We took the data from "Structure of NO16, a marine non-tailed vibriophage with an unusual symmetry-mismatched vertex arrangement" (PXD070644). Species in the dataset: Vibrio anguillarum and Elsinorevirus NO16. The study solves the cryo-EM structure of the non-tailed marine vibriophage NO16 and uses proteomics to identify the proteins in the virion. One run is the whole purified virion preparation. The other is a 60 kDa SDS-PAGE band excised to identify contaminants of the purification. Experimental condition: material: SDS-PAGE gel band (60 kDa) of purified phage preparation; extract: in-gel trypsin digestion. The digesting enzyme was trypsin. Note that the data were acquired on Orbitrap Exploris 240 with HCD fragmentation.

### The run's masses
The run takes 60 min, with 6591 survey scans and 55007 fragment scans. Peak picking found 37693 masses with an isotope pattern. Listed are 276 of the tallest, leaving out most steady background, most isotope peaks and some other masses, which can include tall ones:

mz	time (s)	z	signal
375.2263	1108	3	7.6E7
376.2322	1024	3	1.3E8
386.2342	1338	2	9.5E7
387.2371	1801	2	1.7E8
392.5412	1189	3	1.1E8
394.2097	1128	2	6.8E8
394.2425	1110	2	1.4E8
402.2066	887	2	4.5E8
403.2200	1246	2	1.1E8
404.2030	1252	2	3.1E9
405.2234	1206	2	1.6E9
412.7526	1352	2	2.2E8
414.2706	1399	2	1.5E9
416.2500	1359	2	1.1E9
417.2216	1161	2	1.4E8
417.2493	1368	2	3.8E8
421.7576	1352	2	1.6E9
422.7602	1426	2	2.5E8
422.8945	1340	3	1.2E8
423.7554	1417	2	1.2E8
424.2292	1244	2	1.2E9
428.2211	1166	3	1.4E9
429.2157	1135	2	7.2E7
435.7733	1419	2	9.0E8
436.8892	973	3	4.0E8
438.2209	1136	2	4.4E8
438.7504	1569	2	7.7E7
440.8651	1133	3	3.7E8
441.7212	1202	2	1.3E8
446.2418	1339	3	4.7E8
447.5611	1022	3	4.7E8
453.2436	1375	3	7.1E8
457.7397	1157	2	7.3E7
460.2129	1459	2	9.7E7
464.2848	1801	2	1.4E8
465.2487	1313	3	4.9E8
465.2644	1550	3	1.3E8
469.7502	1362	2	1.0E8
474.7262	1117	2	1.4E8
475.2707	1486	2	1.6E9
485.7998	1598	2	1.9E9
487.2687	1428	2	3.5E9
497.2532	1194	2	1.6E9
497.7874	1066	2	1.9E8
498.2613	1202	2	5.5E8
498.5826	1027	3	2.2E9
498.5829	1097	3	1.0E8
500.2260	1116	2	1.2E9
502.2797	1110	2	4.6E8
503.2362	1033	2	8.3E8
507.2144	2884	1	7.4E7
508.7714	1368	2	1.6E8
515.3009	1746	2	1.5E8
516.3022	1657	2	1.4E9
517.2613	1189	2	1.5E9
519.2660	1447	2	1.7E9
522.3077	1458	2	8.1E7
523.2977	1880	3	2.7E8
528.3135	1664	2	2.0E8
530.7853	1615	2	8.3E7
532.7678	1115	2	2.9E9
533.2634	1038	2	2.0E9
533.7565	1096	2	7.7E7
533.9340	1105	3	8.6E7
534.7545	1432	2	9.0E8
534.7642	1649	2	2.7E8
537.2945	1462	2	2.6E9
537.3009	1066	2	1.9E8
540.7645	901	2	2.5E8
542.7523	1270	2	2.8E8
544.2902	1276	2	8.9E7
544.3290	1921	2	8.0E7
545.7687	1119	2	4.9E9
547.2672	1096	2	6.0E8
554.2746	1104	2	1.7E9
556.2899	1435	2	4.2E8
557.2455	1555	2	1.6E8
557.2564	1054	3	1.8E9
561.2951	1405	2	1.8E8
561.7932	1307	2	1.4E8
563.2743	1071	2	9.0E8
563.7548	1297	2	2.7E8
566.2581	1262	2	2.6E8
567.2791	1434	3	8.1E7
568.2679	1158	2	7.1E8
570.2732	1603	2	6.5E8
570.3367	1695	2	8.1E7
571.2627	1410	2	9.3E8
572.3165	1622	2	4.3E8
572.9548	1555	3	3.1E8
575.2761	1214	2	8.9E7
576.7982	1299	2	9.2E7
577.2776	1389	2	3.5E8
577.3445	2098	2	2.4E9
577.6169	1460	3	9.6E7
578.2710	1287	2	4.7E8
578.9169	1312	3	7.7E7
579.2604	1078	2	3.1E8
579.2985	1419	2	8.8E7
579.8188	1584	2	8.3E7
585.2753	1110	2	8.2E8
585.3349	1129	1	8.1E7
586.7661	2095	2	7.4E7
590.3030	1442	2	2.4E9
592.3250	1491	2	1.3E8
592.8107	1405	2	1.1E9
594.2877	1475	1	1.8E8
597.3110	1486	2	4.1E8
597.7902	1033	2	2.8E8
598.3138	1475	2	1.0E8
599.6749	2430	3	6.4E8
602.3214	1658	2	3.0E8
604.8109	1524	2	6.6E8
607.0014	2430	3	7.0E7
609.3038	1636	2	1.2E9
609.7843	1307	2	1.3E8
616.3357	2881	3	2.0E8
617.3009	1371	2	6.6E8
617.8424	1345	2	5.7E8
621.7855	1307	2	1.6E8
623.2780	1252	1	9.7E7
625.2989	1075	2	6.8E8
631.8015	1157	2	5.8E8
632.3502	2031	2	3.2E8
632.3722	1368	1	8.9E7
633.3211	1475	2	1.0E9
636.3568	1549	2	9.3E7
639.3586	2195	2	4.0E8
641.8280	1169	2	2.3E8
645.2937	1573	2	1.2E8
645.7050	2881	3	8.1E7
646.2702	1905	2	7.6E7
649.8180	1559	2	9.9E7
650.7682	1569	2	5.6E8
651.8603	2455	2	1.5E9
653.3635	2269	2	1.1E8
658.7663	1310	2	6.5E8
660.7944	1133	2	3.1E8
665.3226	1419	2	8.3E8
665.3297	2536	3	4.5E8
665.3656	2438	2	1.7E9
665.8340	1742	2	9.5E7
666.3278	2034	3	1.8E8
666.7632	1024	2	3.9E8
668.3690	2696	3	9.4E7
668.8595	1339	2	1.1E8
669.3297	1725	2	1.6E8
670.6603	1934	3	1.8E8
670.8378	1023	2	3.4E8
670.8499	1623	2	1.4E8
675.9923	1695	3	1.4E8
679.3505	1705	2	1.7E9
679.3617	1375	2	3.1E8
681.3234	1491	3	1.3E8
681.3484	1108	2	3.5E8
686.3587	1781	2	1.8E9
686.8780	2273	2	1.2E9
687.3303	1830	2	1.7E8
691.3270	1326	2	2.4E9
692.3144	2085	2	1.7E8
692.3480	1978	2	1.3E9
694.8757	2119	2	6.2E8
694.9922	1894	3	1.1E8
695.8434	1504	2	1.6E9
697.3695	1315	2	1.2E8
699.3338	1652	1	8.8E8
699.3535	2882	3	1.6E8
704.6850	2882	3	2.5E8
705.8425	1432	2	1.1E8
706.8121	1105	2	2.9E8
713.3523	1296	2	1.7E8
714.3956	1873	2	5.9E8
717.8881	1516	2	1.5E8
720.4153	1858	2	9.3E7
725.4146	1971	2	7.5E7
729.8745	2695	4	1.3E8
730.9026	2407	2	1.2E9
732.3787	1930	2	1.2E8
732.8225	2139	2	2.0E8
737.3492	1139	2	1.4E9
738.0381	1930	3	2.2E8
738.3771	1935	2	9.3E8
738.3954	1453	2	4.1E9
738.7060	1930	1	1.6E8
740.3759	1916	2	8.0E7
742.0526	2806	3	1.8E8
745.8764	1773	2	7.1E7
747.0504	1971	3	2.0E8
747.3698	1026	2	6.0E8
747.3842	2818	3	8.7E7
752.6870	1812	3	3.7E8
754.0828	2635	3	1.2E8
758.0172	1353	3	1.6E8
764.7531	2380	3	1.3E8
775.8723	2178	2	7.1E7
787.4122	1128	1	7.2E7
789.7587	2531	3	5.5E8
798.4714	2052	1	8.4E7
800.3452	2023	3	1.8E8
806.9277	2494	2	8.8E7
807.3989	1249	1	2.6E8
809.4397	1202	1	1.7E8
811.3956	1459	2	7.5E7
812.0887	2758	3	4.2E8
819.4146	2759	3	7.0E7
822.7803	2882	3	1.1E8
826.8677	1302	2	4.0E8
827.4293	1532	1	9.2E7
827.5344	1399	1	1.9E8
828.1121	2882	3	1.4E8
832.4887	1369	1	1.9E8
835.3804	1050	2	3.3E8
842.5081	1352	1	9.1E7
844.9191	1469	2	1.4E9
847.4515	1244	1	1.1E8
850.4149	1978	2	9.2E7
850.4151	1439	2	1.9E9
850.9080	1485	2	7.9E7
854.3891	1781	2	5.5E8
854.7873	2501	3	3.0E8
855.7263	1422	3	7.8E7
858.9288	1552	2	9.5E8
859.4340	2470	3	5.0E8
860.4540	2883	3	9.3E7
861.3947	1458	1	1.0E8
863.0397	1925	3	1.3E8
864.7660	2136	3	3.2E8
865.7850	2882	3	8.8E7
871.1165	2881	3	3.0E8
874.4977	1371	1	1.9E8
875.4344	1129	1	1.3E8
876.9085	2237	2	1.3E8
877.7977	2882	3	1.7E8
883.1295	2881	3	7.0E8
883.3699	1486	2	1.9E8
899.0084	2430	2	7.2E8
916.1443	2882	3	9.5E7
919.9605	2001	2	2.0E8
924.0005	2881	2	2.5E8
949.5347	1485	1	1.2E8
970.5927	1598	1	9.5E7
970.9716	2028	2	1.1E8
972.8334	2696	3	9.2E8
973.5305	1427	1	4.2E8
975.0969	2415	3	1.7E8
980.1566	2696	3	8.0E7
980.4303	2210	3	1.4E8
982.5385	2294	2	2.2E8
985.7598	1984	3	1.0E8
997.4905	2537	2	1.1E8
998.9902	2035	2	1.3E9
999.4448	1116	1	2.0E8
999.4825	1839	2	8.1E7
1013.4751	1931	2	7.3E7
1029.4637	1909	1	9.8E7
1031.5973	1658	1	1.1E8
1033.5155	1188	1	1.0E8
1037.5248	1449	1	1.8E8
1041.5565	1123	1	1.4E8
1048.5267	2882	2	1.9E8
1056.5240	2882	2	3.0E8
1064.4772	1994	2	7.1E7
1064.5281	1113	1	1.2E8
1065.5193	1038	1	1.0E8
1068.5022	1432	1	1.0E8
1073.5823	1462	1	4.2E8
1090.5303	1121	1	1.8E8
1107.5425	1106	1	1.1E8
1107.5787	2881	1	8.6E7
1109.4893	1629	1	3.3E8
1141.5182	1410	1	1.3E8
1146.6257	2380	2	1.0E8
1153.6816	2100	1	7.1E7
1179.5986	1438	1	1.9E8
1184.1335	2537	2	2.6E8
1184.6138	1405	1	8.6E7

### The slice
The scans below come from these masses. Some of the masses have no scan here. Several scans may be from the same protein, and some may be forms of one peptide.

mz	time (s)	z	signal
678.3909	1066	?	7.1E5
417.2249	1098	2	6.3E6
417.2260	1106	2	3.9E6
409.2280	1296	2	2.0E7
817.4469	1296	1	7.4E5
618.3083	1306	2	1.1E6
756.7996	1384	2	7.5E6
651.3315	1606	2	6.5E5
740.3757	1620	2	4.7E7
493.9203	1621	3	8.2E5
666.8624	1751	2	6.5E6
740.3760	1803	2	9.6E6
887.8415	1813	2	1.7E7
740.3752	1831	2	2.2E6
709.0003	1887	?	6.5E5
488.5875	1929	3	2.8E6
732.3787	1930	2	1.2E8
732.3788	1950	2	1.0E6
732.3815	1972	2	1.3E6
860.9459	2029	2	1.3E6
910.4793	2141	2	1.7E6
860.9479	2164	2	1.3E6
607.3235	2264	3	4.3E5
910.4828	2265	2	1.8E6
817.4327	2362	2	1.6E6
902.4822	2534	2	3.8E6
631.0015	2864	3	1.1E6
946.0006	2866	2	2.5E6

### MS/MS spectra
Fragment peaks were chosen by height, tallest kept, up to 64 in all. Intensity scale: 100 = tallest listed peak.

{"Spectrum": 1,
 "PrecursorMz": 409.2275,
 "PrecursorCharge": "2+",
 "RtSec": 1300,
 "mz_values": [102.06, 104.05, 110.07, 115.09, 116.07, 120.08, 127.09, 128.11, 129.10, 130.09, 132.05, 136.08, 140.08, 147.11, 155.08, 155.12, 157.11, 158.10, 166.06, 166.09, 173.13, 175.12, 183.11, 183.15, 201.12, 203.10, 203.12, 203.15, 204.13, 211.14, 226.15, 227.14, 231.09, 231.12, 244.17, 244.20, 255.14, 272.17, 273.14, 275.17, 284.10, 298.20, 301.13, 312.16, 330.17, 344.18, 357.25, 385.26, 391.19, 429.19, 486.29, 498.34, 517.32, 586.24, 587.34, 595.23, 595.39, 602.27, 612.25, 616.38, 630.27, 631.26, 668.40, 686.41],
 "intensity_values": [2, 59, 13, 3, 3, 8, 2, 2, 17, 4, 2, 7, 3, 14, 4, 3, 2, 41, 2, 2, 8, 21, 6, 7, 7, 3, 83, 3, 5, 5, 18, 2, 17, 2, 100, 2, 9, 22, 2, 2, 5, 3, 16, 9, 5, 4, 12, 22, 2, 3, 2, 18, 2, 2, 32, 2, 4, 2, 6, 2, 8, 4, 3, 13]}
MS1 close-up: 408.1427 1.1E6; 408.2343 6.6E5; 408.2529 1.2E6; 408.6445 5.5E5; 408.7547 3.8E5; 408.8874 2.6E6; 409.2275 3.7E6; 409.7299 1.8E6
Ion assignments:
immonium E: 102.06
immonium M: 104.05
y_1-H2O+: 129.10
y_1-NH3+: 130.09
y_1+: 147.11
int(VT-CO): 173.13
int(VT-H2O): 183.11
int(LP-CO): 183.15
int(VT): 201.12
a_2+: 203.12
int(LP): 211.14
y_2-H2O+: 226.15
y_2-NH3+: 227.14
y_2+: 244.17
int(VTE-H2O): 312.16
int(VTE): 330.17
int(TEL): 344.18
y_3+: 357.25
y_4+: 486.29
y_5+: 587.34
y_6-H2O+: 668.40
y_6+: 686.41
Peptide: MVTELPK
Certainty: 0.99
Lower-ranked matches: nothing close
From: Chaperonin GroEL (groL, A0ABD4KMS5)

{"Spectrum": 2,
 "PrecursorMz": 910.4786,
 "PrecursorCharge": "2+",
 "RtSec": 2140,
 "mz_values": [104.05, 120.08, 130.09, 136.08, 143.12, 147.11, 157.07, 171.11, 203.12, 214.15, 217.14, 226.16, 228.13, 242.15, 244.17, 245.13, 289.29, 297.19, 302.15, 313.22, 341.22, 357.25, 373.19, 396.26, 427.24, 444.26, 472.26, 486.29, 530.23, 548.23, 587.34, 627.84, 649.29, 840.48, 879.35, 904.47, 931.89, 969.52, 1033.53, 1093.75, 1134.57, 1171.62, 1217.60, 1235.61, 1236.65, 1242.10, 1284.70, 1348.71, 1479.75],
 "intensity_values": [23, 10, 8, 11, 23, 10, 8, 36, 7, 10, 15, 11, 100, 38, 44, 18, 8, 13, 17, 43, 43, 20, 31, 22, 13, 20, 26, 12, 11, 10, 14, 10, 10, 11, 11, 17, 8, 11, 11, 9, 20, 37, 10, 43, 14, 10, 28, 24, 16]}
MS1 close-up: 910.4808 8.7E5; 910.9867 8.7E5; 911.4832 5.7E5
Compared with scan 1, the neutral mass is about 1002.50 Da heavier. Shared peaks include that scan's y_1+, y_2+, y_3+, y_4+ and y_5+.
Ion assignments:
immonium M: 104.05
y_1-NH3+: 130.09
a_2+: 143.12
y_1+: 147.11
b_2+: 171.11
int(LM-CO): 217.14
y_2-H2O+: 226.16
b_3+: 228.13
int(AGL): 242.15
y_2+: 244.17
int(LM): 245.13
int(GLM): 302.15
a_4+: 313.22
b_4+: 341.22
y_3+: 357.25
int(AGLM): 373.19
a_5+: 444.26
b_5+: 472.26
y_4+: 486.29
y_5+: 587.34
y_8-CH4SO+: 840.48
y_8+: 904.47
b_10-H2O+: 969.52
y_9+: 1033.53
b_11+: 1134.57
y_11-CH4SO+: 1171.62
y_11-H2O+: 1217.60
y_11+: 1235.61
y_12-CH4SO+: 1284.70
y_12+: 1348.71
y_13+: 1479.75
Peptide: VAGLMITTEAM[Oxidation]VTELPK
Certainty: 0.99
Lower-ranked matches: nothing close
From: Chaperonin GroEL (groL, A0ABD4KMS5)

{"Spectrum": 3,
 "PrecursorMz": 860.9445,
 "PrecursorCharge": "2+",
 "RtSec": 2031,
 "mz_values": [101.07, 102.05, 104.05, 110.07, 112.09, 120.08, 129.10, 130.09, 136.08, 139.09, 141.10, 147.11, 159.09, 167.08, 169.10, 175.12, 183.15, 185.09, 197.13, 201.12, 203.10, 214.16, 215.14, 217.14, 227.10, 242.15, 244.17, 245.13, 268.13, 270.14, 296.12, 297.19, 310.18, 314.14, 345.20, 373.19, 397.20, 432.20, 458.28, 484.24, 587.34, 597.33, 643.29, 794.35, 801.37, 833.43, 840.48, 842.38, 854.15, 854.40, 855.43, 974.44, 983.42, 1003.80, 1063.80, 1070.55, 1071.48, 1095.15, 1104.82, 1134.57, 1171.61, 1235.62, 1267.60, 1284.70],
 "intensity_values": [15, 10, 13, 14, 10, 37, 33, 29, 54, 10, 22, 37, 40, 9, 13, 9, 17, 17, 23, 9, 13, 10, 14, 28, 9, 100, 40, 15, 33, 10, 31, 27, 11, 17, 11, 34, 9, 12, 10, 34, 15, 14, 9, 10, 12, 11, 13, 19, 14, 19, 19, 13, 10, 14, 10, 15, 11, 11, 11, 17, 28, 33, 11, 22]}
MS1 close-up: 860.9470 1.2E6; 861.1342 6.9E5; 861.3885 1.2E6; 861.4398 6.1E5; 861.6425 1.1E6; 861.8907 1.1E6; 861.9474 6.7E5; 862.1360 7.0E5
Against scan 2, this peptide measures about 99.07 Da lighter. Recurring here: that scan's y_1+, y_2+ and y_5+. Shifted by that mass: scan 2's b_4+ to 242.15 (b_3+ here), b_5+ to 373.19 (b_4+ here).
Ion assignments:
a_2+: 101.07
immonium E: 102.05
immonium M: 104.05
y_1-H2O+: 129.10
y_1-NH3+: 130.09
y_1+: 147.11
a_3+: 214.16
b_3+: 242.15
y_2+: 244.17
a_4+: 345.20
b_4+: 373.19
y_5+: 587.34
y_8-CH4SO+: 840.48
b_11-CH4SO+: 1070.55
y_11-CH4SO+: 1171.61
b_12+: 1235.62
y_12-CH4SO+: 1284.70
Peptide: AGLMITTEAM[Oxidation]VTELPK
Certainty: 0.85
Lower-ranked matches: nothing close
From: Chaperonin GroEL (groL, A0ABD4KMS5)

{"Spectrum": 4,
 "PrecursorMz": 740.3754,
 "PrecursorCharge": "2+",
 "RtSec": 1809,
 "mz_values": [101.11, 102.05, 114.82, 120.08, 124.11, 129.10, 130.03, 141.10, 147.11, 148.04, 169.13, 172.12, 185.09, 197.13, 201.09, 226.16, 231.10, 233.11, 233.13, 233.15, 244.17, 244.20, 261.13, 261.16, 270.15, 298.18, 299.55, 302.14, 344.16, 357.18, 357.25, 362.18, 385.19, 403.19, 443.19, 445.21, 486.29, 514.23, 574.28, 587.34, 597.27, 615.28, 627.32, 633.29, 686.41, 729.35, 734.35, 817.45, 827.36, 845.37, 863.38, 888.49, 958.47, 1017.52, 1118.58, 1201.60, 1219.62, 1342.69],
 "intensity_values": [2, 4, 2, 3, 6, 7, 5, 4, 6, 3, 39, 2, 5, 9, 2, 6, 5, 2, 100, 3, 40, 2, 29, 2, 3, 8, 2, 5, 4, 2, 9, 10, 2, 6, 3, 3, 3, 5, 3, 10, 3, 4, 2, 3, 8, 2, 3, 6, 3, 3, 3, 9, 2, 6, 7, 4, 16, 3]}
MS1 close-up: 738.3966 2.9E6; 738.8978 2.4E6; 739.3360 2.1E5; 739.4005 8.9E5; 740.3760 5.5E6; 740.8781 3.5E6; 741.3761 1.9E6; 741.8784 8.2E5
Relative to scan 3, this peptide measures about 241.14 Da lighter. The peaks in common include scan 3's y_1+, y_2+ and y_5+.
Ion assignments:
immonium K: 101.11
immonium E: 102.05
y_1-H2O+: 129.10
y_1+: 147.11
b_2-CH4SO+: 197.13
int(EA): 201.09
y_2-H2O+: 226.16
int(TE): 231.10
a_2+: 233.13
y_2+: 244.17
b_2+: 261.13
b_3-CH4SO+: 298.18
int(TEA): 302.14
b_3-H2O+: 344.16
y_3+: 357.25
b_3+: 362.18
b_4-H2O+: 445.21
y_4+: 486.29
y_5+: 587.34
y_6+: 686.41
y_7+: 817.45
y_8+: 888.49
y_9+: 1017.52
y_10+: 1118.58
y_11+: 1219.62
Peptide: M[Oxidation]ITTEAMVTELPK
Certainty: 0.99
Lower-ranked matches: nothing close
From: Chaperonin GroEL (groL, A0ABD4KMS5)

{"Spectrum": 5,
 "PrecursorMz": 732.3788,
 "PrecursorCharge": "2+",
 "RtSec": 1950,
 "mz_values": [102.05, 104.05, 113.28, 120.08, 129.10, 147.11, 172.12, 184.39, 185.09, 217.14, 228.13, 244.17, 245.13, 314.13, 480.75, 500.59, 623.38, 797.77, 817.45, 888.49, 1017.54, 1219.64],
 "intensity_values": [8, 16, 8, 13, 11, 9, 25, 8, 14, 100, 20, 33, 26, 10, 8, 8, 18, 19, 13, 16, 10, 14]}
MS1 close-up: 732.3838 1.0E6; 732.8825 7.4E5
Relative to scan 4, this peptide measures about 15.99 Da lighter. Recurring here: that scan's y_1+, y_2+, y_7+, y_8+, y_9+ and y_11+. Shifted by that mass: that scan's b_2+ to 245.13.
Ion assignments:
immonium E: 102.05
immonium M: 104.05
y_1-H2O+: 129.10
y_1+: 147.11
a_2+: 217.14
y_2+: 244.17
b_2+: 245.13
y_7+: 817.45
y_8+: 888.49
y_9+: 1017.54
y_11+: 1219.64
Peptide: MITTEAMVTELPK
Certainty: 0.99
Lower-ranked matches: nothing close
From: Chaperonin GroEL (groL, A0ABD4KMS5)

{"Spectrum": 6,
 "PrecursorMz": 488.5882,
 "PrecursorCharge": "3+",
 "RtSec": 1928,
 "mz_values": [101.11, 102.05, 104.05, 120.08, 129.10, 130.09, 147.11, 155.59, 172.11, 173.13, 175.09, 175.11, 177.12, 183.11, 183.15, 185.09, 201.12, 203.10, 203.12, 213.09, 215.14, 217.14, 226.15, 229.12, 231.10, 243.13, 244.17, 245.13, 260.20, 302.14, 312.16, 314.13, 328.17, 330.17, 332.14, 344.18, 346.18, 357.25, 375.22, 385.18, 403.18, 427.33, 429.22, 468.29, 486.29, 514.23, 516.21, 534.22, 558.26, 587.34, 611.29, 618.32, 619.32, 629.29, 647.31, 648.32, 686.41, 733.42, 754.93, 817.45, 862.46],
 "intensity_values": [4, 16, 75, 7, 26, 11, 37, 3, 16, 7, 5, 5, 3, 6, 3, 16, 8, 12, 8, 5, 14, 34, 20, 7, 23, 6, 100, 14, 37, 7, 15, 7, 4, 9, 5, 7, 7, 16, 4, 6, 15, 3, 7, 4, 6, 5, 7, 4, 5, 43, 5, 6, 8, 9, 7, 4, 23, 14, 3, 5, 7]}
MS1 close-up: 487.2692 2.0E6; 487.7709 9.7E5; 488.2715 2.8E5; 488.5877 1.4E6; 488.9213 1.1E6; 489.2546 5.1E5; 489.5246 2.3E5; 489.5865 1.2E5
Same neutral mass as scan 5, at another charge and at about the same time. The peaks in common include that scan's b_2+, y_1+, y_2+ and y_7+.
Ion assignments:
immonium K: 101.11
immonium E: 102.05
immonium M: 104.05
y_1-H2O+: 129.10
y_1-NH3+: 130.09
y_1+: 147.11
int(VT-CO): 173.13
int(TT-CO): 175.11
int(VT-H2O): 183.11
int(TT-H2O): 185.09
int(VT): 201.12
int(TT): 203.10
int(TE-H2O): 213.09
int(IT): 215.14
a_2+: 217.14
y_2-H2O+: 226.15
int(TE): 231.10
int(EL): 243.13
y_2+: 244.17
b_2+: 245.13
int(TEA): 302.14
int(VTE-H2O): 312.16
b_3-H2O+: 328.17
int(VTE): 330.17
int(TEL): 344.18
b_3+: 346.18
y_3+: 357.25
int(TTEA): 403.18
b_4-H2O+: 429.22
y_4-H2O+: 468.29
y_4+: 486.29
b_5-H2O+: 558.26
y_5+: 587.34
b_6-H2O+: 629.29
b_6+: 647.31
y_6+: 686.41
y_7+: 817.45
Peptide: MITTEAMVTELPK
Certainty: 0.99
Lower-ranked matches: nothing close
From: Chaperonin GroEL (groL, A0ABD4KMS5)

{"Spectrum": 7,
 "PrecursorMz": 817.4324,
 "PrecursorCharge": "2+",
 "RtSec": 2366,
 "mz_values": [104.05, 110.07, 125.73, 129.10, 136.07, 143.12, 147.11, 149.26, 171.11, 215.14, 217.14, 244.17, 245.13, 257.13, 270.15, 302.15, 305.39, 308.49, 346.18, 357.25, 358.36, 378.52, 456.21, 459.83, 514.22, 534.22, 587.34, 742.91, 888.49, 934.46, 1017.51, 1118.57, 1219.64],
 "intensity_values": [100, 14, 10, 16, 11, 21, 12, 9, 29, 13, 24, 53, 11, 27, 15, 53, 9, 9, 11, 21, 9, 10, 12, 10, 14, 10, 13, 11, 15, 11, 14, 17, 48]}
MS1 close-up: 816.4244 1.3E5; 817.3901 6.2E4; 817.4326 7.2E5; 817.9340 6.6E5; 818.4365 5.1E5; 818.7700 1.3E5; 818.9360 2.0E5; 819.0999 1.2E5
Relative to scan 5, the neutral mass is about 170.11 Da heavier. Recurring here: scan 5's y_1+, y_2+, y_8+ and y_11+.
Ion assignments:
immonium M: 104.05
y_1-H2O+: 129.10
a_2+: 143.12
y_1+: 147.11
b_2+: 171.11
int(IT): 215.14
int(LM-CO): 217.14
y_2+: 244.17
int(LM): 245.13
b_3+: 302.15
y_3+: 357.25
y_5+: 587.34
y_8+: 888.49
y_10+: 1118.57
y_11+: 1219.64
Peptide: GLMITTEAMVTELPK
Certainty: 0.99
Lower-ranked matches: nothing close
From: Chaperonin GroEL (groL, A0ABD4KMS5)

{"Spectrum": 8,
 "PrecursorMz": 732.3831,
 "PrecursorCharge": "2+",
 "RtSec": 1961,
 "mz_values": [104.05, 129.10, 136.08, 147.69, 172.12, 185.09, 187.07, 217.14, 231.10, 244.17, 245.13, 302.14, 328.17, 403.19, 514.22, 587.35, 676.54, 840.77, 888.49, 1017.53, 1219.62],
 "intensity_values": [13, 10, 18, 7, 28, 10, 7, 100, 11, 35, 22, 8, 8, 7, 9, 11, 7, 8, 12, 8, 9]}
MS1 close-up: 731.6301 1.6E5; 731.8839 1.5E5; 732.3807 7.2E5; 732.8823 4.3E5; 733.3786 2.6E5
Same precursor as scan 5 and at about the same time. Shared peaks include scan 5's b_2+, y_2+, y_8+, y_9+ and y_11+.
Ion assignments:
immonium M: 104.05
y_1-H2O+: 129.10
a_2+: 217.14
int(TE): 231.10
y_2+: 244.17
b_2+: 245.13
int(TEA): 302.14
b_3-H2O+: 328.17
y_5+: 587.35
y_8+: 888.49
y_9+: 1017.53
y_11+: 1219.62
Peptide: MITTEAMVTELPK
Certainty: 0.85
Lower-ranked matches: nothing close
From: Chaperonin GroEL (groL, A0ABD4KMS5)

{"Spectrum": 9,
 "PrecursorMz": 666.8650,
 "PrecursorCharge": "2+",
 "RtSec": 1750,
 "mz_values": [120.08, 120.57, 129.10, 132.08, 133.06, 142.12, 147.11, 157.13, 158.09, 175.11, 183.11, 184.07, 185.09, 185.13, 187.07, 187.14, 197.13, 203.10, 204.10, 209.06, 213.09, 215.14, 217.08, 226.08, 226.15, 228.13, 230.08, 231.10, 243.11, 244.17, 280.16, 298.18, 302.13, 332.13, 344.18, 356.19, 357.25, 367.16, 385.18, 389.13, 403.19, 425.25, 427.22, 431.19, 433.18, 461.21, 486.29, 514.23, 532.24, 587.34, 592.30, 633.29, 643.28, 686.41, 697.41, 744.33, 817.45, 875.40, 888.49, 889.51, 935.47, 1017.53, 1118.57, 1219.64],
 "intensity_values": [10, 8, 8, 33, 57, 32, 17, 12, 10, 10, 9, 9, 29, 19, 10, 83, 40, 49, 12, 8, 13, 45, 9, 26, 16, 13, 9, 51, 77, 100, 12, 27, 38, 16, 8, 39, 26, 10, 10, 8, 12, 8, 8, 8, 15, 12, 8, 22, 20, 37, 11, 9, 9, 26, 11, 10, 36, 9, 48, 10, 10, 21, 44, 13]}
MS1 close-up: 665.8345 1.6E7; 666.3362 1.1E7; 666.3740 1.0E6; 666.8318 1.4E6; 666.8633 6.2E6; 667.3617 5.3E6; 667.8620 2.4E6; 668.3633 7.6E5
Against scan 6, the neutral mass is about 131.03 Da lighter. Recurring here: that scan's y_1+, y_2+, y_3+, y_4+, y_5+, y_6+ and y_7+.
Ion assignments:
y_1-H2O+: 129.10
y_1+: 147.11
int(TT-CO): 175.11
int(TT-H2O): 185.09
a_2+: 187.14
b_2-H2O+: 197.13
int(TT): 203.10
int(TE-H2O): 213.09
b_2+: 215.14
y_2-H2O+: 226.15
int(TE): 231.10
y_2+: 244.17
b_3-H2O+: 298.18
int(TEA): 302.13
y_3+: 357.25
int(TTEA): 403.19
b_4-H2O+: 427.22
int(EAMV): 431.19
int(TEAM): 433.18
int(MVTE): 461.21
y_4+: 486.29
y_5+: 587.34
y_6+: 686.41
y_7+: 817.45
y_8+: 888.49
y_9+: 1017.53
y_10+: 1118.57
y_11+: 1219.64
Peptide: ITTEAMVTELPK
Certainty: 0.90
Lower-ranked matches: nothing close
From: Chaperonin GroEL (groL, A0ABD4KMS5)

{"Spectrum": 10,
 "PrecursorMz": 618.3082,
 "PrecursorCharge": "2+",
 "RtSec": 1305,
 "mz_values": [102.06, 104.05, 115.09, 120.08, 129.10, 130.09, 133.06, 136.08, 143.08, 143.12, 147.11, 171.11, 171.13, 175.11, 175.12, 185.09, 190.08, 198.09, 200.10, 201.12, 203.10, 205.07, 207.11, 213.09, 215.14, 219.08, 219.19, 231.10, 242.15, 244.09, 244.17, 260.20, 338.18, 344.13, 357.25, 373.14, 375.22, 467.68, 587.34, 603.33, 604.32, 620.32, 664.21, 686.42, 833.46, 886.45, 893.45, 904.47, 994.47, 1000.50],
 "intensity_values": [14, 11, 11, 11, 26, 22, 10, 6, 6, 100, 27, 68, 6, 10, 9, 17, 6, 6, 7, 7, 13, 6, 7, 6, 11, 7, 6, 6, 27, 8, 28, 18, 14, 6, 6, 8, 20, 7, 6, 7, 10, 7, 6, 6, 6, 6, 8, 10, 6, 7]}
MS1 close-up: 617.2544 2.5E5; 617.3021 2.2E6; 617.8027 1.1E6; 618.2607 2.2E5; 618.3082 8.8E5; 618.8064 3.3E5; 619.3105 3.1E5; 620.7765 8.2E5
Relative to scan 4, the neutral mass is about 244.13 Da lighter. The peaks in common include that scan's y_1+, y_2+, y_3+, y_5+ and y_6+.
Ion assignments:
immonium E: 102.06
immonium M: 104.05
y_1-H2O+: 129.10
y_1-NH3+: 130.09
y_1+: 147.11
a_2+: 175.11
b_2-H2O+: 185.09
b_2+: 203.10
y_2+: 244.17
y_3+: 357.25
y_5+: 587.34
y_6+: 686.42
y_7+: 833.46
y_8+: 904.47
Peptide: TTEAM[Oxidation]VTELPK
Certainty: 0.90
Lower-ranked matches: nothing close
From: Chaperonin GroEL (groL, A0ABD4KMS5)

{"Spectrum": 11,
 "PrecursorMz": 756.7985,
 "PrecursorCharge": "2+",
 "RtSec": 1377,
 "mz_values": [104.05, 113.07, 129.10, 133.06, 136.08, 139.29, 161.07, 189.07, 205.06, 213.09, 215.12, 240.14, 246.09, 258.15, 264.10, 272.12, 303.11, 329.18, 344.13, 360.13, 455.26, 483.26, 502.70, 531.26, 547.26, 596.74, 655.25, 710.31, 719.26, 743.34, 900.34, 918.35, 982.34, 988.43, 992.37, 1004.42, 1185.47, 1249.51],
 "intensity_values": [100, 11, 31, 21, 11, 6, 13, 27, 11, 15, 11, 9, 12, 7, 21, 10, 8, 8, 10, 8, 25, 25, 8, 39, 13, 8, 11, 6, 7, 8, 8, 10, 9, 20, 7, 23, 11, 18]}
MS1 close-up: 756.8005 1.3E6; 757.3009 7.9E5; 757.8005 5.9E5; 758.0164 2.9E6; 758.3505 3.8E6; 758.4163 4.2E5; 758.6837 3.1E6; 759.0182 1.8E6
Ion assignments:
immonium M: 104.05
y_2+: 133.06
int(GM-CO): 161.07
int(GM): 189.07
int(M[Oxidation]G): 205.06
int(PD): 213.09
b_2-H2O+: 240.14
y_3-H2O+: 246.09
b_2+: 258.15
y_3+: 264.10
int(EAA): 272.12
y_4-H2O+: 303.11
b_3+: 329.18
int(MPD): 344.13
b_10++: 502.70
b_5+: 531.26
b_12++: 596.74
b_7+: 743.34
y_11-CH4SO+: 918.35
y_11+: 982.34
b_10+: 1004.42
b_13+: 1249.51
Peptide: KEAAMPDM[Oxidation]GGMGGMGG
Certainty: 0.65
Lower-ranked matches: KEAAMPDMGGM[Oxidation]GGMGG (0.35)
The peaks do not settle the modification site.
From: Chaperonin GroEL (groL, A0ABD4KMS5)

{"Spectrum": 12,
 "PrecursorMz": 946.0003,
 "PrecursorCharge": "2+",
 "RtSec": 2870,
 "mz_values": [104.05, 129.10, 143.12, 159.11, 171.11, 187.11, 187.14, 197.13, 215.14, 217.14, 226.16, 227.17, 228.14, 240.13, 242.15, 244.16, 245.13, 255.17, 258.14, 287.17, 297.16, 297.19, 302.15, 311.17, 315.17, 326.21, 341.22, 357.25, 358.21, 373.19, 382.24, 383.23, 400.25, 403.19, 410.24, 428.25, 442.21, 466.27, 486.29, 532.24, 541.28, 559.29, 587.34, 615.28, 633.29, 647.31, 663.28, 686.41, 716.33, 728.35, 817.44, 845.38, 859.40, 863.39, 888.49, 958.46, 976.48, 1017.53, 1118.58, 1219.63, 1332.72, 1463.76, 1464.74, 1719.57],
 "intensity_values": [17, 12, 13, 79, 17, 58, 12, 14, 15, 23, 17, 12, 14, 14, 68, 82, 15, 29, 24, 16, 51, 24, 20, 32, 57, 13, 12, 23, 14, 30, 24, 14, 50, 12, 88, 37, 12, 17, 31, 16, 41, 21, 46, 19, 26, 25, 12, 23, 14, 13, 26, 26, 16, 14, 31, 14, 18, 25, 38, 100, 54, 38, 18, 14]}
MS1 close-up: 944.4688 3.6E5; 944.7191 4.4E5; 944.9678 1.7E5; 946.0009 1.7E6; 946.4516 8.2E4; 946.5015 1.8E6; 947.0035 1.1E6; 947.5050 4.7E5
Relative to scan 7, the neutral mass is about 257.14 Da heavier. The peaks in common include scan 7's y_2+, y_3+, y_5+, y_8+, y_10+ and y_11+. Shifted by that mass: scan 7's b_2+ to 428.25 (b_5+ here), b_3+ to 559.29 (b_6+ here).
Ion assignments:
immonium M: 104.05
y_1-H2O+: 129.10
int(VA-CO): 143.12
a_2+: 159.11
int(VA): 171.11
b_2+: 187.11
int(IT-CO): 187.14
int(IT-H2O): 197.13
int(IT): 215.14
int(LM-CO): 217.14
y_2-H2O+: 226.16
int(VAG): 228.14
b_3-H2O+: 240.13
int(AGL): 242.15
y_2+: 244.16
int(LM): 245.13
b_3+: 258.14
a_4+: 287.17
b_4-H2O+: 297.16
int(GLM): 302.15
b_4+: 315.17
int(VAGL): 341.22
y_3+: 357.25
int(AGLM): 373.19
a_5+: 400.25
b_5-H2O+: 410.24
b_5+: 428.25
y_4+: 486.29
b_6-H2O+: 541.28
b_6+: 559.29
y_5+: 587.34
y_6+: 686.41
y_7+: 817.44
y_8+: 888.49
y_9+: 1017.53
y_10+: 1118.58
y_11+: 1219.63
y_12+: 1332.72
y_13+: 1463.76
Peptide: SVAGLMITTEAMVTELPK
Certainty: 0.99
Lower-ranked matches: nothing close
From: Chaperonin GroEL (groL, A0ABD4KMS5)

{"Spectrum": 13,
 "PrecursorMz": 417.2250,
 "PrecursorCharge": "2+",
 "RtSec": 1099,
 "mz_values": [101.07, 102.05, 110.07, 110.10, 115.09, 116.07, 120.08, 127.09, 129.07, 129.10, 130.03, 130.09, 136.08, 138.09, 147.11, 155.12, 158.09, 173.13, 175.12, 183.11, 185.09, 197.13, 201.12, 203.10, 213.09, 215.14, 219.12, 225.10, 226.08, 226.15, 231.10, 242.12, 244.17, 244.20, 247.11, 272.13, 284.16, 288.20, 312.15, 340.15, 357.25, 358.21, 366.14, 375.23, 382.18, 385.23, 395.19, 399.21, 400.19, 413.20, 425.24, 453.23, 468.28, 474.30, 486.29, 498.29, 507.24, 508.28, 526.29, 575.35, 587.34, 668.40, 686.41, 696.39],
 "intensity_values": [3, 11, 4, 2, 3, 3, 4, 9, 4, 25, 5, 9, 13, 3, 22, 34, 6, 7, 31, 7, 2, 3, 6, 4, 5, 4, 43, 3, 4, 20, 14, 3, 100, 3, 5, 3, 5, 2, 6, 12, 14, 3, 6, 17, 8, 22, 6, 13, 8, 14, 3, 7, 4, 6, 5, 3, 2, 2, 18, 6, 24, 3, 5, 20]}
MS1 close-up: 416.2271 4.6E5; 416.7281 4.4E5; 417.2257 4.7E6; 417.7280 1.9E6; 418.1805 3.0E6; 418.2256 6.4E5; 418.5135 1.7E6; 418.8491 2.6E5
Relative to scan 1, the neutral mass is about 16.00 Da heavier. Shared peaks include that scan's y_1+, y_2+, y_3+, y_4+, y_5+ and y_6+.
Ion assignments:
immonium E: 102.05
y_1-H2O+: 129.10
y_1-NH3+: 130.09
y_1+: 147.11
b_2-CH4SO+: 183.11
a_2+: 219.12
y_2-H2O+: 226.15
y_2+: 244.17
b_2+: 247.11
b_3-CH4SO+: 284.16
y_3+: 357.25
precursor-CH4SO++: 385.23
b_4-CH4SO+: 413.20
y_4-H2O+: 468.28
y_4+: 486.29
b_5-CH4SO+: 526.29
y_5+: 587.34
y_6-H2O+: 668.40
y_6+: 686.41
Peptide: M[Oxidation]VTELPK
Certainty: 0.99
Lower-ranked matches: nothing close
From: Chaperonin GroEL (groL, A0ABD4KMS5)

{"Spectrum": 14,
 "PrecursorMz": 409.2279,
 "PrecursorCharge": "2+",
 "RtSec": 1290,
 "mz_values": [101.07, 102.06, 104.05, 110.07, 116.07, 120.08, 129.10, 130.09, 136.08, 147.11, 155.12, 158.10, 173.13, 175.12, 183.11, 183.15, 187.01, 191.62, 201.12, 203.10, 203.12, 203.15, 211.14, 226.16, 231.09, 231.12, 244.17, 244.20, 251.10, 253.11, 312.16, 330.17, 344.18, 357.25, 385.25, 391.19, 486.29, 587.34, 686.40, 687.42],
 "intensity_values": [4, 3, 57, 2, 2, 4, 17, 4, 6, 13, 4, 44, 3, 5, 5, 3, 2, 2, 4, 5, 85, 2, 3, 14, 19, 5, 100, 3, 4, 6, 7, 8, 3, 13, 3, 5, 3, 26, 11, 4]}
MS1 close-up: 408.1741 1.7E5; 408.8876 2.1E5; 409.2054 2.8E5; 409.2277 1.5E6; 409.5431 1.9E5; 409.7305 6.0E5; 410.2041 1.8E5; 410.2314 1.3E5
The same precursor as scan 1 and at about the same time. Recurring here: that scan's y_1+, y_2+, y_3+, y_4+, y_5+ and y_6+.
Ion assignments:
immonium E: 102.06
immonium M: 104.05
y_1-H2O+: 129.10
y_1-NH3+: 130.09
y_1+: 147.11
int(VT-CO): 173.13
int(VT-H2O): 183.11
int(LP-CO): 183.15
int(VT): 201.12
a_2+: 203.12
int(LP): 211.14
y_2-H2O+: 226.16
y_2+: 244.17
int(VTE-H2O): 312.16
int(VTE): 330.17
int(TEL): 344.18
y_3+: 357.25
y_4+: 486.29
y_5+: 587.34
y_6+: 686.40
Peptide: MVTELPK
Certainty: 0.99
Lower-ranked matches: nothing close
From: Chaperonin GroEL (groL, A0ABD4KMS5)

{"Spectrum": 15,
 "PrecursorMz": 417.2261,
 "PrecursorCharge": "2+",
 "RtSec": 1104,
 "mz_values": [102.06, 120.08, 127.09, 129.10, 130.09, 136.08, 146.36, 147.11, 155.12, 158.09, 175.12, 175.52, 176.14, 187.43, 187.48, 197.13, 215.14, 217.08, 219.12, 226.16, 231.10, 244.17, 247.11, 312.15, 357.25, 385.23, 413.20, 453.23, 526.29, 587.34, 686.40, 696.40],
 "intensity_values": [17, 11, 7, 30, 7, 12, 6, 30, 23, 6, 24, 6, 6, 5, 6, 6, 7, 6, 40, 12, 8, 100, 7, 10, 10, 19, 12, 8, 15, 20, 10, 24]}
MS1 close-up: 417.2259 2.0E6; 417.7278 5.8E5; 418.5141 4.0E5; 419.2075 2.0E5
The same precursor as scan 13 and at about the same time. Recurring here: that scan's b_2+, y_1+, y_2+, y_3+, y_5+ and y_6+.
Ion assignments:
immonium E: 102.06
y_1-H2O+: 129.10
y_1-NH3+: 130.09
y_1+: 147.11
a_2+: 219.12
y_2-H2O+: 226.16
int(TE): 231.10
y_2+: 244.17
b_2+: 247.11
y_3+: 357.25
precursor-CH4SO++: 385.23
b_4-CH4SO+: 413.20
b_5-CH4SO+: 526.29
y_5+: 587.34
y_6+: 686.40
Peptide: M[Oxidation]VTELPK
Certainty: 0.99
Lower-ranked matches: nothing close
From: Chaperonin GroEL (groL, A0ABD4KMS5)

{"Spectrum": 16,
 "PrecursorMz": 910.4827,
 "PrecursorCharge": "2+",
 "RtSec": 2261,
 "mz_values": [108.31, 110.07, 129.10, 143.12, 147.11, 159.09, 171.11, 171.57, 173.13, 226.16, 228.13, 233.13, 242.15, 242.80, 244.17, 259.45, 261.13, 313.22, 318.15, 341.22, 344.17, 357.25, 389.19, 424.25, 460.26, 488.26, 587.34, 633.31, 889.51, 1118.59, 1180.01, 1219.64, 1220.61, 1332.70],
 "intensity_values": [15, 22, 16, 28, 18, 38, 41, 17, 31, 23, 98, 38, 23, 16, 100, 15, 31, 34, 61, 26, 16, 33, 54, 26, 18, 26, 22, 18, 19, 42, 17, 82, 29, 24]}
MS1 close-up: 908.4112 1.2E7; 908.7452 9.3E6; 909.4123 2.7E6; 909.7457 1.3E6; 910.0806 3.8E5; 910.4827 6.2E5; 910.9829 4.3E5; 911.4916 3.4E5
The same precursor as scan 2, but 2 min later. A modification may sit on another residue here, which would move the fragments between the two sites. Shared peaks include that scan's b_2+, b_3+, b_4+, y_1+, y_2+, y_3+ and y_5+.
Ion assignments:
y_1-H2O+: 129.10
a_2+: 143.12
y_1+: 147.11
b_2+: 171.11
y_2-H2O+: 226.16
b_3+: 228.13
int(LM[Oxidation]-CO): 233.13
int(AGL): 242.15
y_2+: 244.17
int(LM[Oxidation]): 261.13
a_4+: 313.22
int(GLM[Oxidation]): 318.15
b_4+: 341.22
y_3+: 357.25
int(AGLM[Oxidation]): 389.19
b_5-CH4SO+: 424.25
a_5+: 460.26
b_5+: 488.26
y_5+: 587.34
y_10+: 1118.59
y_11+: 1219.64
y_12+: 1332.70
Peptide: VAGLM[Oxidation]ITTEAMVTELPK
Certainty: 0.99
Lower-ranked matches: nothing close
From: Chaperonin GroEL (groL, A0ABD4KMS5)

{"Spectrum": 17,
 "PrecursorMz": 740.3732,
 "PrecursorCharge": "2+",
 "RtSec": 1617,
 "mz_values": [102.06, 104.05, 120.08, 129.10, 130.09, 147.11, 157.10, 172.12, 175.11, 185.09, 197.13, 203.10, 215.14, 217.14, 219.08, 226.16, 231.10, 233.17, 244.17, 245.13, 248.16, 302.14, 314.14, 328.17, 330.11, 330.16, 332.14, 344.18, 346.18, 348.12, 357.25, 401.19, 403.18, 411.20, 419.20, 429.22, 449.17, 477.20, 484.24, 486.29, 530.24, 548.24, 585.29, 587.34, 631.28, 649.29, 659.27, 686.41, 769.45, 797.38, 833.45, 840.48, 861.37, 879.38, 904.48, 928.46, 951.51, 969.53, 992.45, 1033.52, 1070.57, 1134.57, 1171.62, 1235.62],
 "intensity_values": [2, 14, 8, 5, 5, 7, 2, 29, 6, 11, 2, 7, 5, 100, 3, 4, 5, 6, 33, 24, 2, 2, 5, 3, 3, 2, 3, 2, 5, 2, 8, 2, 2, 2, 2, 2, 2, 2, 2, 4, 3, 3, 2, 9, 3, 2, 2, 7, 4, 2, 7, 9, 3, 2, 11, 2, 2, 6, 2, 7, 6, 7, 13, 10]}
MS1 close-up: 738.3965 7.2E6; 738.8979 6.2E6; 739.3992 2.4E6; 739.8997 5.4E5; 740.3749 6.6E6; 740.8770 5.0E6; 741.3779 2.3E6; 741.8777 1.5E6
Same precursor as scan 4, but 3 min earlier. A modification may sit on another residue here, which would move the fragments between the two sites. Shared peaks include scan 4's y_1+, y_2+, y_3+, y_4+, y_5+ and y_6+.
Ion assignments:
immonium E: 102.06
immonium M: 104.05
y_1-H2O+: 129.10
y_1-NH3+: 130.09
y_1+: 147.11
int(TT-CO): 175.11
int(TT-H2O): 185.09
int(IT-H2O): 197.13
int(TT): 203.10
int(IT): 215.14
a_2+: 217.14
int(AM[Oxidation]): 219.08
y_2-H2O+: 226.16
int(TE): 231.10
y_2+: 244.17
b_2+: 245.13
int(TEA): 302.14
int(TTE-H2O): 314.14
b_3-H2O+: 328.17
int(EAM[Oxidation]-H2O): 330.11
int(TTE): 332.14
int(TEL): 344.18
b_3+: 346.18
int(EAM[Oxidation]): 348.12
y_3+: 357.25
int(TTEA): 403.18
int(AM[Oxidation]VT): 419.20
b_4-H2O+: 429.22
int(TEAM[Oxidation]): 449.17
int(M[Oxidation]VTE): 477.20
y_4+: 486.29
y_5+: 587.34
y_6+: 686.41
y_7-CH4SO+: 769.45
y_7+: 833.45
y_8-CH4SO+: 840.48
y_8+: 904.48
y_9-CH4SO+: 969.53
y_9+: 1033.52
y_10-CH4SO+: 1070.57
y_10+: 1134.57
y_11-CH4SO+: 1171.62
y_11+: 1235.62
Peptide: MITTEAM[Oxidation]VTELPK
Certainty: 0.99
Lower-ranked matches: nothing close
From: Chaperonin GroEL (groL, A0ABD4KMS5)

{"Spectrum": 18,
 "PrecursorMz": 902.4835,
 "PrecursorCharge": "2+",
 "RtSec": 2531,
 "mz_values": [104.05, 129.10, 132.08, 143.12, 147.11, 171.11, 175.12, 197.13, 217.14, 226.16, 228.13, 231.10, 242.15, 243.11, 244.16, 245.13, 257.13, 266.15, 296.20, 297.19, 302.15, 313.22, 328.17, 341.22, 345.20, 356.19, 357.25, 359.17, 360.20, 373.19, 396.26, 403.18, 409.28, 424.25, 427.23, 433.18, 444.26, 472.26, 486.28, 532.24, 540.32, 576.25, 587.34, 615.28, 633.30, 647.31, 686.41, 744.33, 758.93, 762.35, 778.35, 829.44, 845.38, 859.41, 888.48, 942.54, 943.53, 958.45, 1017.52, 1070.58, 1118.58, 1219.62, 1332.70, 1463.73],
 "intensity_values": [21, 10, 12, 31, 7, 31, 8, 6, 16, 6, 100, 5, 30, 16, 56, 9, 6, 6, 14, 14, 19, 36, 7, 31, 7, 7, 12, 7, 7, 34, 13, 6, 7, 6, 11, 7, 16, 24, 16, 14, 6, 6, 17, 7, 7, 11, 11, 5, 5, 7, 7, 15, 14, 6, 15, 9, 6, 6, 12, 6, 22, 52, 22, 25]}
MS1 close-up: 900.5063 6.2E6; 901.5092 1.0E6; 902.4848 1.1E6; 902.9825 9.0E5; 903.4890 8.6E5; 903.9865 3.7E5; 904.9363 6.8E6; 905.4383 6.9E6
Compared with scan 2, this peptide measures about 15.99 Da lighter. The peaks in common include scan 2's b_2+, b_3+, b_4+, b_5+, y_1+, y_2+, y_3+ and y_5+. Shifted by that mass: that scan's y_8+ to 888.48, y_11+ to 1219.62, y_12+ to 1332.70, y_13+ to 1463.73.
Ion assignments:
immonium M: 104.05
y_1-H2O+: 129.10
a_2+: 143.12
y_1+: 147.11
b_2+: 171.11
int(LM-CO): 217.14
y_2-H2O+: 226.16
b_3+: 228.13
int(TE): 231.10
int(AGL): 242.15
y_2+: 244.16
int(LM): 245.13
int(GLM): 302.15
a_4+: 313.22
b_4+: 341.22
y_3+: 357.25
int(AGLM): 373.19
int(TTEA): 403.18
a_5+: 444.26
b_5+: 472.26
y_5+: 587.34
y_6+: 686.41
y_8+: 888.48
y_9+: 1017.52
y_11+: 1219.62
y_12+: 1332.70
y_13+: 1463.73
Peptide: VAGLMITTEAMVTELPK
Certainty: 0.99
Lower-ranked matches: nothing close
From: Chaperonin GroEL (groL, A0ABD4KMS5)

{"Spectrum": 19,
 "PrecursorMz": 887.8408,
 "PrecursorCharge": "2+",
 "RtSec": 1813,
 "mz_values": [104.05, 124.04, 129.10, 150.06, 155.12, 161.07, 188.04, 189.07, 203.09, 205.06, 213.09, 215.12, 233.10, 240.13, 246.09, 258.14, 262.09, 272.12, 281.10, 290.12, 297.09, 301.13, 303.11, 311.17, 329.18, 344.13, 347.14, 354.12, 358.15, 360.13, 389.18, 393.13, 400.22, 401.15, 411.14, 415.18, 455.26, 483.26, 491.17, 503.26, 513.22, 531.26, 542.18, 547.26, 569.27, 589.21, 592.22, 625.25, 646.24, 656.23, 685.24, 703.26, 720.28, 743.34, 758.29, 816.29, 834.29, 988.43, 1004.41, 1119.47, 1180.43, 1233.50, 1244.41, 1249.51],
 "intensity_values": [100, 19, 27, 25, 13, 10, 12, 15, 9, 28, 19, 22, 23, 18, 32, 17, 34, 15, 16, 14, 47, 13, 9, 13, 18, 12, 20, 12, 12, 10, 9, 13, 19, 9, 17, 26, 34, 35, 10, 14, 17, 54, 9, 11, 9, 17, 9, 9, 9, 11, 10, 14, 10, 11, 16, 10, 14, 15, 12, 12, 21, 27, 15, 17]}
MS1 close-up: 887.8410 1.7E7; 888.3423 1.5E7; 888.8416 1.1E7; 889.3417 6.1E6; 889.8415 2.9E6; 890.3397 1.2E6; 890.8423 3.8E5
Ion assignments:
immonium M: 104.05
y_1+: 150.06
y_2-CH4SO+: 233.10
b_2-H2O+: 240.13
int(MGG): 246.09
b_2+: 258.14
int(GGM[Oxidation]): 262.09
int(EAA): 272.12
y_3-CH4SO+: 290.12
y_2+: 297.09
int(GGMG): 303.11
b_3-H2O+: 311.17
b_3+: 329.18
int(MPD): 344.13
y_4-CH4SO+: 347.14
y_3+: 354.12
y_4-H2O+: 393.13
b_4+: 400.22
int(PDMG): 401.15
y_4+: 411.14
a_5+: 503.26
b_5+: 531.26
y_5+: 542.18
int(PDMGGM): 589.21
y_7-CH4SO+: 592.22
y_7+: 656.23
b_7+: 743.34
b_10+: 988.43
b_11+: 1119.47
y_13-CH4SO+: 1180.43
b_13+: 1233.50
y_13+: 1244.41
Peptide: KEAAMPDMGGMGGMGGM[Oxidation]M
Certainty: 0.60
Lower-ranked matches: KEAAMPDMGGMGGMGGMM[Oxidation] (0.35)
The peaks do not settle the modification site.
From: Chaperonin GroEL (groL, A0ABD4KMS5)

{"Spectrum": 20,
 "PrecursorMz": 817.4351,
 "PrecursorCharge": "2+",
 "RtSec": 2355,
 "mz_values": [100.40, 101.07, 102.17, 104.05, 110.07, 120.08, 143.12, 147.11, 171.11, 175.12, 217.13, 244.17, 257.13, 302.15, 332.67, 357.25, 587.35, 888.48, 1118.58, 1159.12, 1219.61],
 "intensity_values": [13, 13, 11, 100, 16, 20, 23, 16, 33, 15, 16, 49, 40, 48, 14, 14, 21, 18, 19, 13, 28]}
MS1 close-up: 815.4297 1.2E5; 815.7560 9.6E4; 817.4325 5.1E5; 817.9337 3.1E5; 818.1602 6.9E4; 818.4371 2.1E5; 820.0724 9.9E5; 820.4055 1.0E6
The same precursor as scan 7 and at about the same time. The peaks in common include scan 7's b_2+, b_3+, y_1+, y_2+, y_3+, y_5+, y_8+ and y_10+.
Ion assignments:
immonium M: 104.05
a_2+: 143.12
y_1+: 147.11
b_2+: 171.11
y_2+: 244.17
b_3+: 302.15
y_3+: 357.25
y_5+: 587.35
y_8+: 888.48
y_10+: 1118.58
y_11+: 1219.61
Peptide: GLMITTEAMVTELPK
Certainty: 0.99
Lower-ranked matches: nothing close
From: Chaperonin GroEL (groL, A0ABD4KMS5)

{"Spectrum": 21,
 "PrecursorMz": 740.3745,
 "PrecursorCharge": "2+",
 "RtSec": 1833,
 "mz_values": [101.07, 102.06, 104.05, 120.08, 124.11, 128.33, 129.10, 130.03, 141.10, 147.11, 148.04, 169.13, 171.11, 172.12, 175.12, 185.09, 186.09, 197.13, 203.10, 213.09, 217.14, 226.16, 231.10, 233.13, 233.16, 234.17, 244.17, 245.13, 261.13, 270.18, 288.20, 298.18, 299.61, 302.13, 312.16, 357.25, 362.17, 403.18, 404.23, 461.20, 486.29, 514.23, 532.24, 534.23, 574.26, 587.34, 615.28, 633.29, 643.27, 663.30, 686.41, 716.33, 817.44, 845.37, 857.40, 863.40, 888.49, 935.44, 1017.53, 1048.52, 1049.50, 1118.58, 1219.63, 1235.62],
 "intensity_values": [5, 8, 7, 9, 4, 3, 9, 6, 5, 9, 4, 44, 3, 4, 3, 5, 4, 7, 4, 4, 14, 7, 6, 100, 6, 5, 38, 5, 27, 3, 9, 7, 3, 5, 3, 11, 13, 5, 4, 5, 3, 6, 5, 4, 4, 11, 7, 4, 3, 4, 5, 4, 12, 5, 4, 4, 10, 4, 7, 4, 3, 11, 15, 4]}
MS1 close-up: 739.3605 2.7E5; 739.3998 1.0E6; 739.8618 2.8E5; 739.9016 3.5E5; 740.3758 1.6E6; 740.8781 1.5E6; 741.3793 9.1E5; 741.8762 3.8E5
The same precursor as scan 4 and at about the same time. The peaks in common include scan 4's y_4+, y_5+, y_6+, y_7+, y_8+, y_9+, y_10+ and y_11+.
Ion assignments:
immonium E: 102.06
immonium M: 104.05
y_1-H2O+: 129.10
y_1+: 147.11
int(TT-H2O): 185.09
b_2-CH4SO+: 197.13
int(TT): 203.10
int(TE-H2O): 213.09
y_2-H2O+: 226.16
int(TE): 231.10
a_2+: 233.13
y_2+: 244.17
b_2+: 261.13
b_3-CH4SO+: 298.18
int(TEA): 302.13
y_3+: 357.25
b_3+: 362.17
int(TTEA): 403.18
int(MVTE): 461.20
y_4+: 486.29
b_5-H2O+: 574.26
y_5+: 587.34
b_6+: 663.30
y_6+: 686.41
y_7+: 817.44
y_8+: 888.49
y_9+: 1017.53
y_10+: 1118.58
y_11+: 1219.63
Peptide: M[Oxidation]ITTEAMVTELPK
Certainty: 0.99
Lower-ranked matches: nothing close
From: Chaperonin GroEL (groL, A0ABD4KMS5)

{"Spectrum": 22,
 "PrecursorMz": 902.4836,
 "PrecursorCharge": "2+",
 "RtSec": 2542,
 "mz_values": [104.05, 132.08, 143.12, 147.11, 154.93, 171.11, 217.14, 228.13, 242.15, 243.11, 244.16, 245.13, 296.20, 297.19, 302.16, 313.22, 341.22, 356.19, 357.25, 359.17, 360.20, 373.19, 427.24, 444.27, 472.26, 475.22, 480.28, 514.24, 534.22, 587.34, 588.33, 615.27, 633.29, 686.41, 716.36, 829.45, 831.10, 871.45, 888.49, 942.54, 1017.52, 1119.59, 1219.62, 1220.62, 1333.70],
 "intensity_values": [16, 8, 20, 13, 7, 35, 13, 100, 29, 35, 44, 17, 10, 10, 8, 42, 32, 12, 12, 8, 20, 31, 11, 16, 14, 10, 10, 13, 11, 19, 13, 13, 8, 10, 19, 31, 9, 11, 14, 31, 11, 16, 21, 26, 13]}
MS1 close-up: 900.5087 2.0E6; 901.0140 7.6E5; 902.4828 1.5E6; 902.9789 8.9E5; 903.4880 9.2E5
Same precursor as scan 18 and at about the same time. The peaks in common include scan 18's y_1+, y_2+, y_3+, y_5+, y_6+, y_8+, y_9+ and y_11+.
Ion assignments:
immonium M: 104.05
a_2+: 143.12
y_1+: 147.11
b_2+: 171.11
int(LM-CO): 217.14
b_3+: 228.13
int(AGL): 242.15
y_2+: 244.16
int(LM): 245.13
a_4+: 313.22
b_4+: 341.22
y_3+: 357.25
int(AGLM): 373.19
a_5+: 444.27
b_5+: 472.26
y_5+: 587.34
y_6+: 686.41
y_8-NH3+: 871.45
y_8+: 888.49
y_9+: 1017.52
y_11+: 1219.62
y_11+ isotope: 1220.62
Peptide: VAGLMITTEAMVTELPK
Certainty: 0.99
Lower-ranked matches: nothing close
From: Chaperonin GroEL (groL, A0ABD4KMS5)

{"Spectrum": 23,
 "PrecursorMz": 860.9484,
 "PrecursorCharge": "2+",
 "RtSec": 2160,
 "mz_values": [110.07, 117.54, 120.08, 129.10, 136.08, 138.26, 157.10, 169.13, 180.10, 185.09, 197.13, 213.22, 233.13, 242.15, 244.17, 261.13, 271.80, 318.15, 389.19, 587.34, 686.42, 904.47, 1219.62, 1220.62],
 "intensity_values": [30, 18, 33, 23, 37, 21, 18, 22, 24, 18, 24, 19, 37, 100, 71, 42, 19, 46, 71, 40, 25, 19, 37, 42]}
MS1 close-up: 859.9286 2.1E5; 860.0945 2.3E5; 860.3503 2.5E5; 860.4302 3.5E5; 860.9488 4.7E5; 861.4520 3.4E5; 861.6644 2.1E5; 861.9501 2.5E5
Same precursor as scan 3, but 2 min later. A modification may sit on another residue here, which would move the fragments between the two sites. The peaks in common include scan 3's b_3+, y_2+ and y_5+.
Ion assignments:
y_1-H2O+: 129.10
int(LM[Oxidation]-CO): 233.13
b_3+: 242.15
y_2+: 244.17
int(LM[Oxidation]): 261.13
int(GLM[Oxidation]): 318.15
b_4+: 389.19
y_5+: 587.34
y_6+: 686.42
y_11+: 1219.62
y_11+ isotope: 1220.62
Peptide: AGLM[Oxidation]ITTEAMVTELPK
Certainty: 0.90
Lower-ranked matches: nothing close
From: Chaperonin GroEL (groL, A0ABD4KMS5)

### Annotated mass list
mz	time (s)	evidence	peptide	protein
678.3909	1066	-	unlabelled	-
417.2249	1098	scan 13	M[Oxidation]VTELPK	groL
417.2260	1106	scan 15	M[Oxidation]VTELPK	groL
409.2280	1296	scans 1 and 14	MVTELPK	groL
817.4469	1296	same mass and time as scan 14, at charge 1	MVTELPK	groL
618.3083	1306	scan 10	TTEAM[Oxidation]VTELPK	groL
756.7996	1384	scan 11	KEAAMPDM[Oxidation]GGMGGMGG (site uncertain)	groL
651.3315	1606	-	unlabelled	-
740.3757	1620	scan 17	MITTEAM[Oxidation]VTELPK	groL
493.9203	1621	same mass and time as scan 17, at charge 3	MITTEAM[Oxidation]VTELPK	groL
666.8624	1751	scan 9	ITTEAMVTELPK	groL
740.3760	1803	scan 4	M[Oxidation]ITTEAMVTELPK	groL
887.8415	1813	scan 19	KEAAMPDMGGMGGMGGM[Oxidation]M (site uncertain)	groL
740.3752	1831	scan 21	M[Oxidation]ITTEAMVTELPK	groL
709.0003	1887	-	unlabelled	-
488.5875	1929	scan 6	MITTEAMVTELPK	groL
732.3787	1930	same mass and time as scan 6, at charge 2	MITTEAMVTELPK	groL
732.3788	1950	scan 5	MITTEAMVTELPK	groL
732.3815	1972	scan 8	MITTEAMVTELPK	groL
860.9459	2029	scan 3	AGLMITTEAM[Oxidation]VTELPK	groL
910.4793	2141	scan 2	VAGLMITTEAM[Oxidation]VTELPK	groL
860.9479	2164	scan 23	AGLM[Oxidation]ITTEAMVTELPK	groL
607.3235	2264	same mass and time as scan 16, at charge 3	VAGLM[Oxidation]ITTEAMVTELPK	groL
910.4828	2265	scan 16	VAGLM[Oxidation]ITTEAMVTELPK	groL
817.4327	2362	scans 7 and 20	GLMITTEAMVTELPK	groL
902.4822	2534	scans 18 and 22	VAGLMITTEAMVTELPK	groL
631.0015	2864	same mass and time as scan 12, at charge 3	SVAGLMITTEAMVTELPK	groL
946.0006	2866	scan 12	SVAGLMITTEAMVTELPK	groL

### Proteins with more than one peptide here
- Scans 1, 2, 3, 4, 5, 6, 7, 8, 9, 10, 11, 12, 13, 14, 15, 16, 17, 18, 19, 20, 21, 22 and 23: 10 peptides of Chaperonin GroEL (groL, A0ABD4KMS5). These scans cover residues 509-544 of its 544 residues.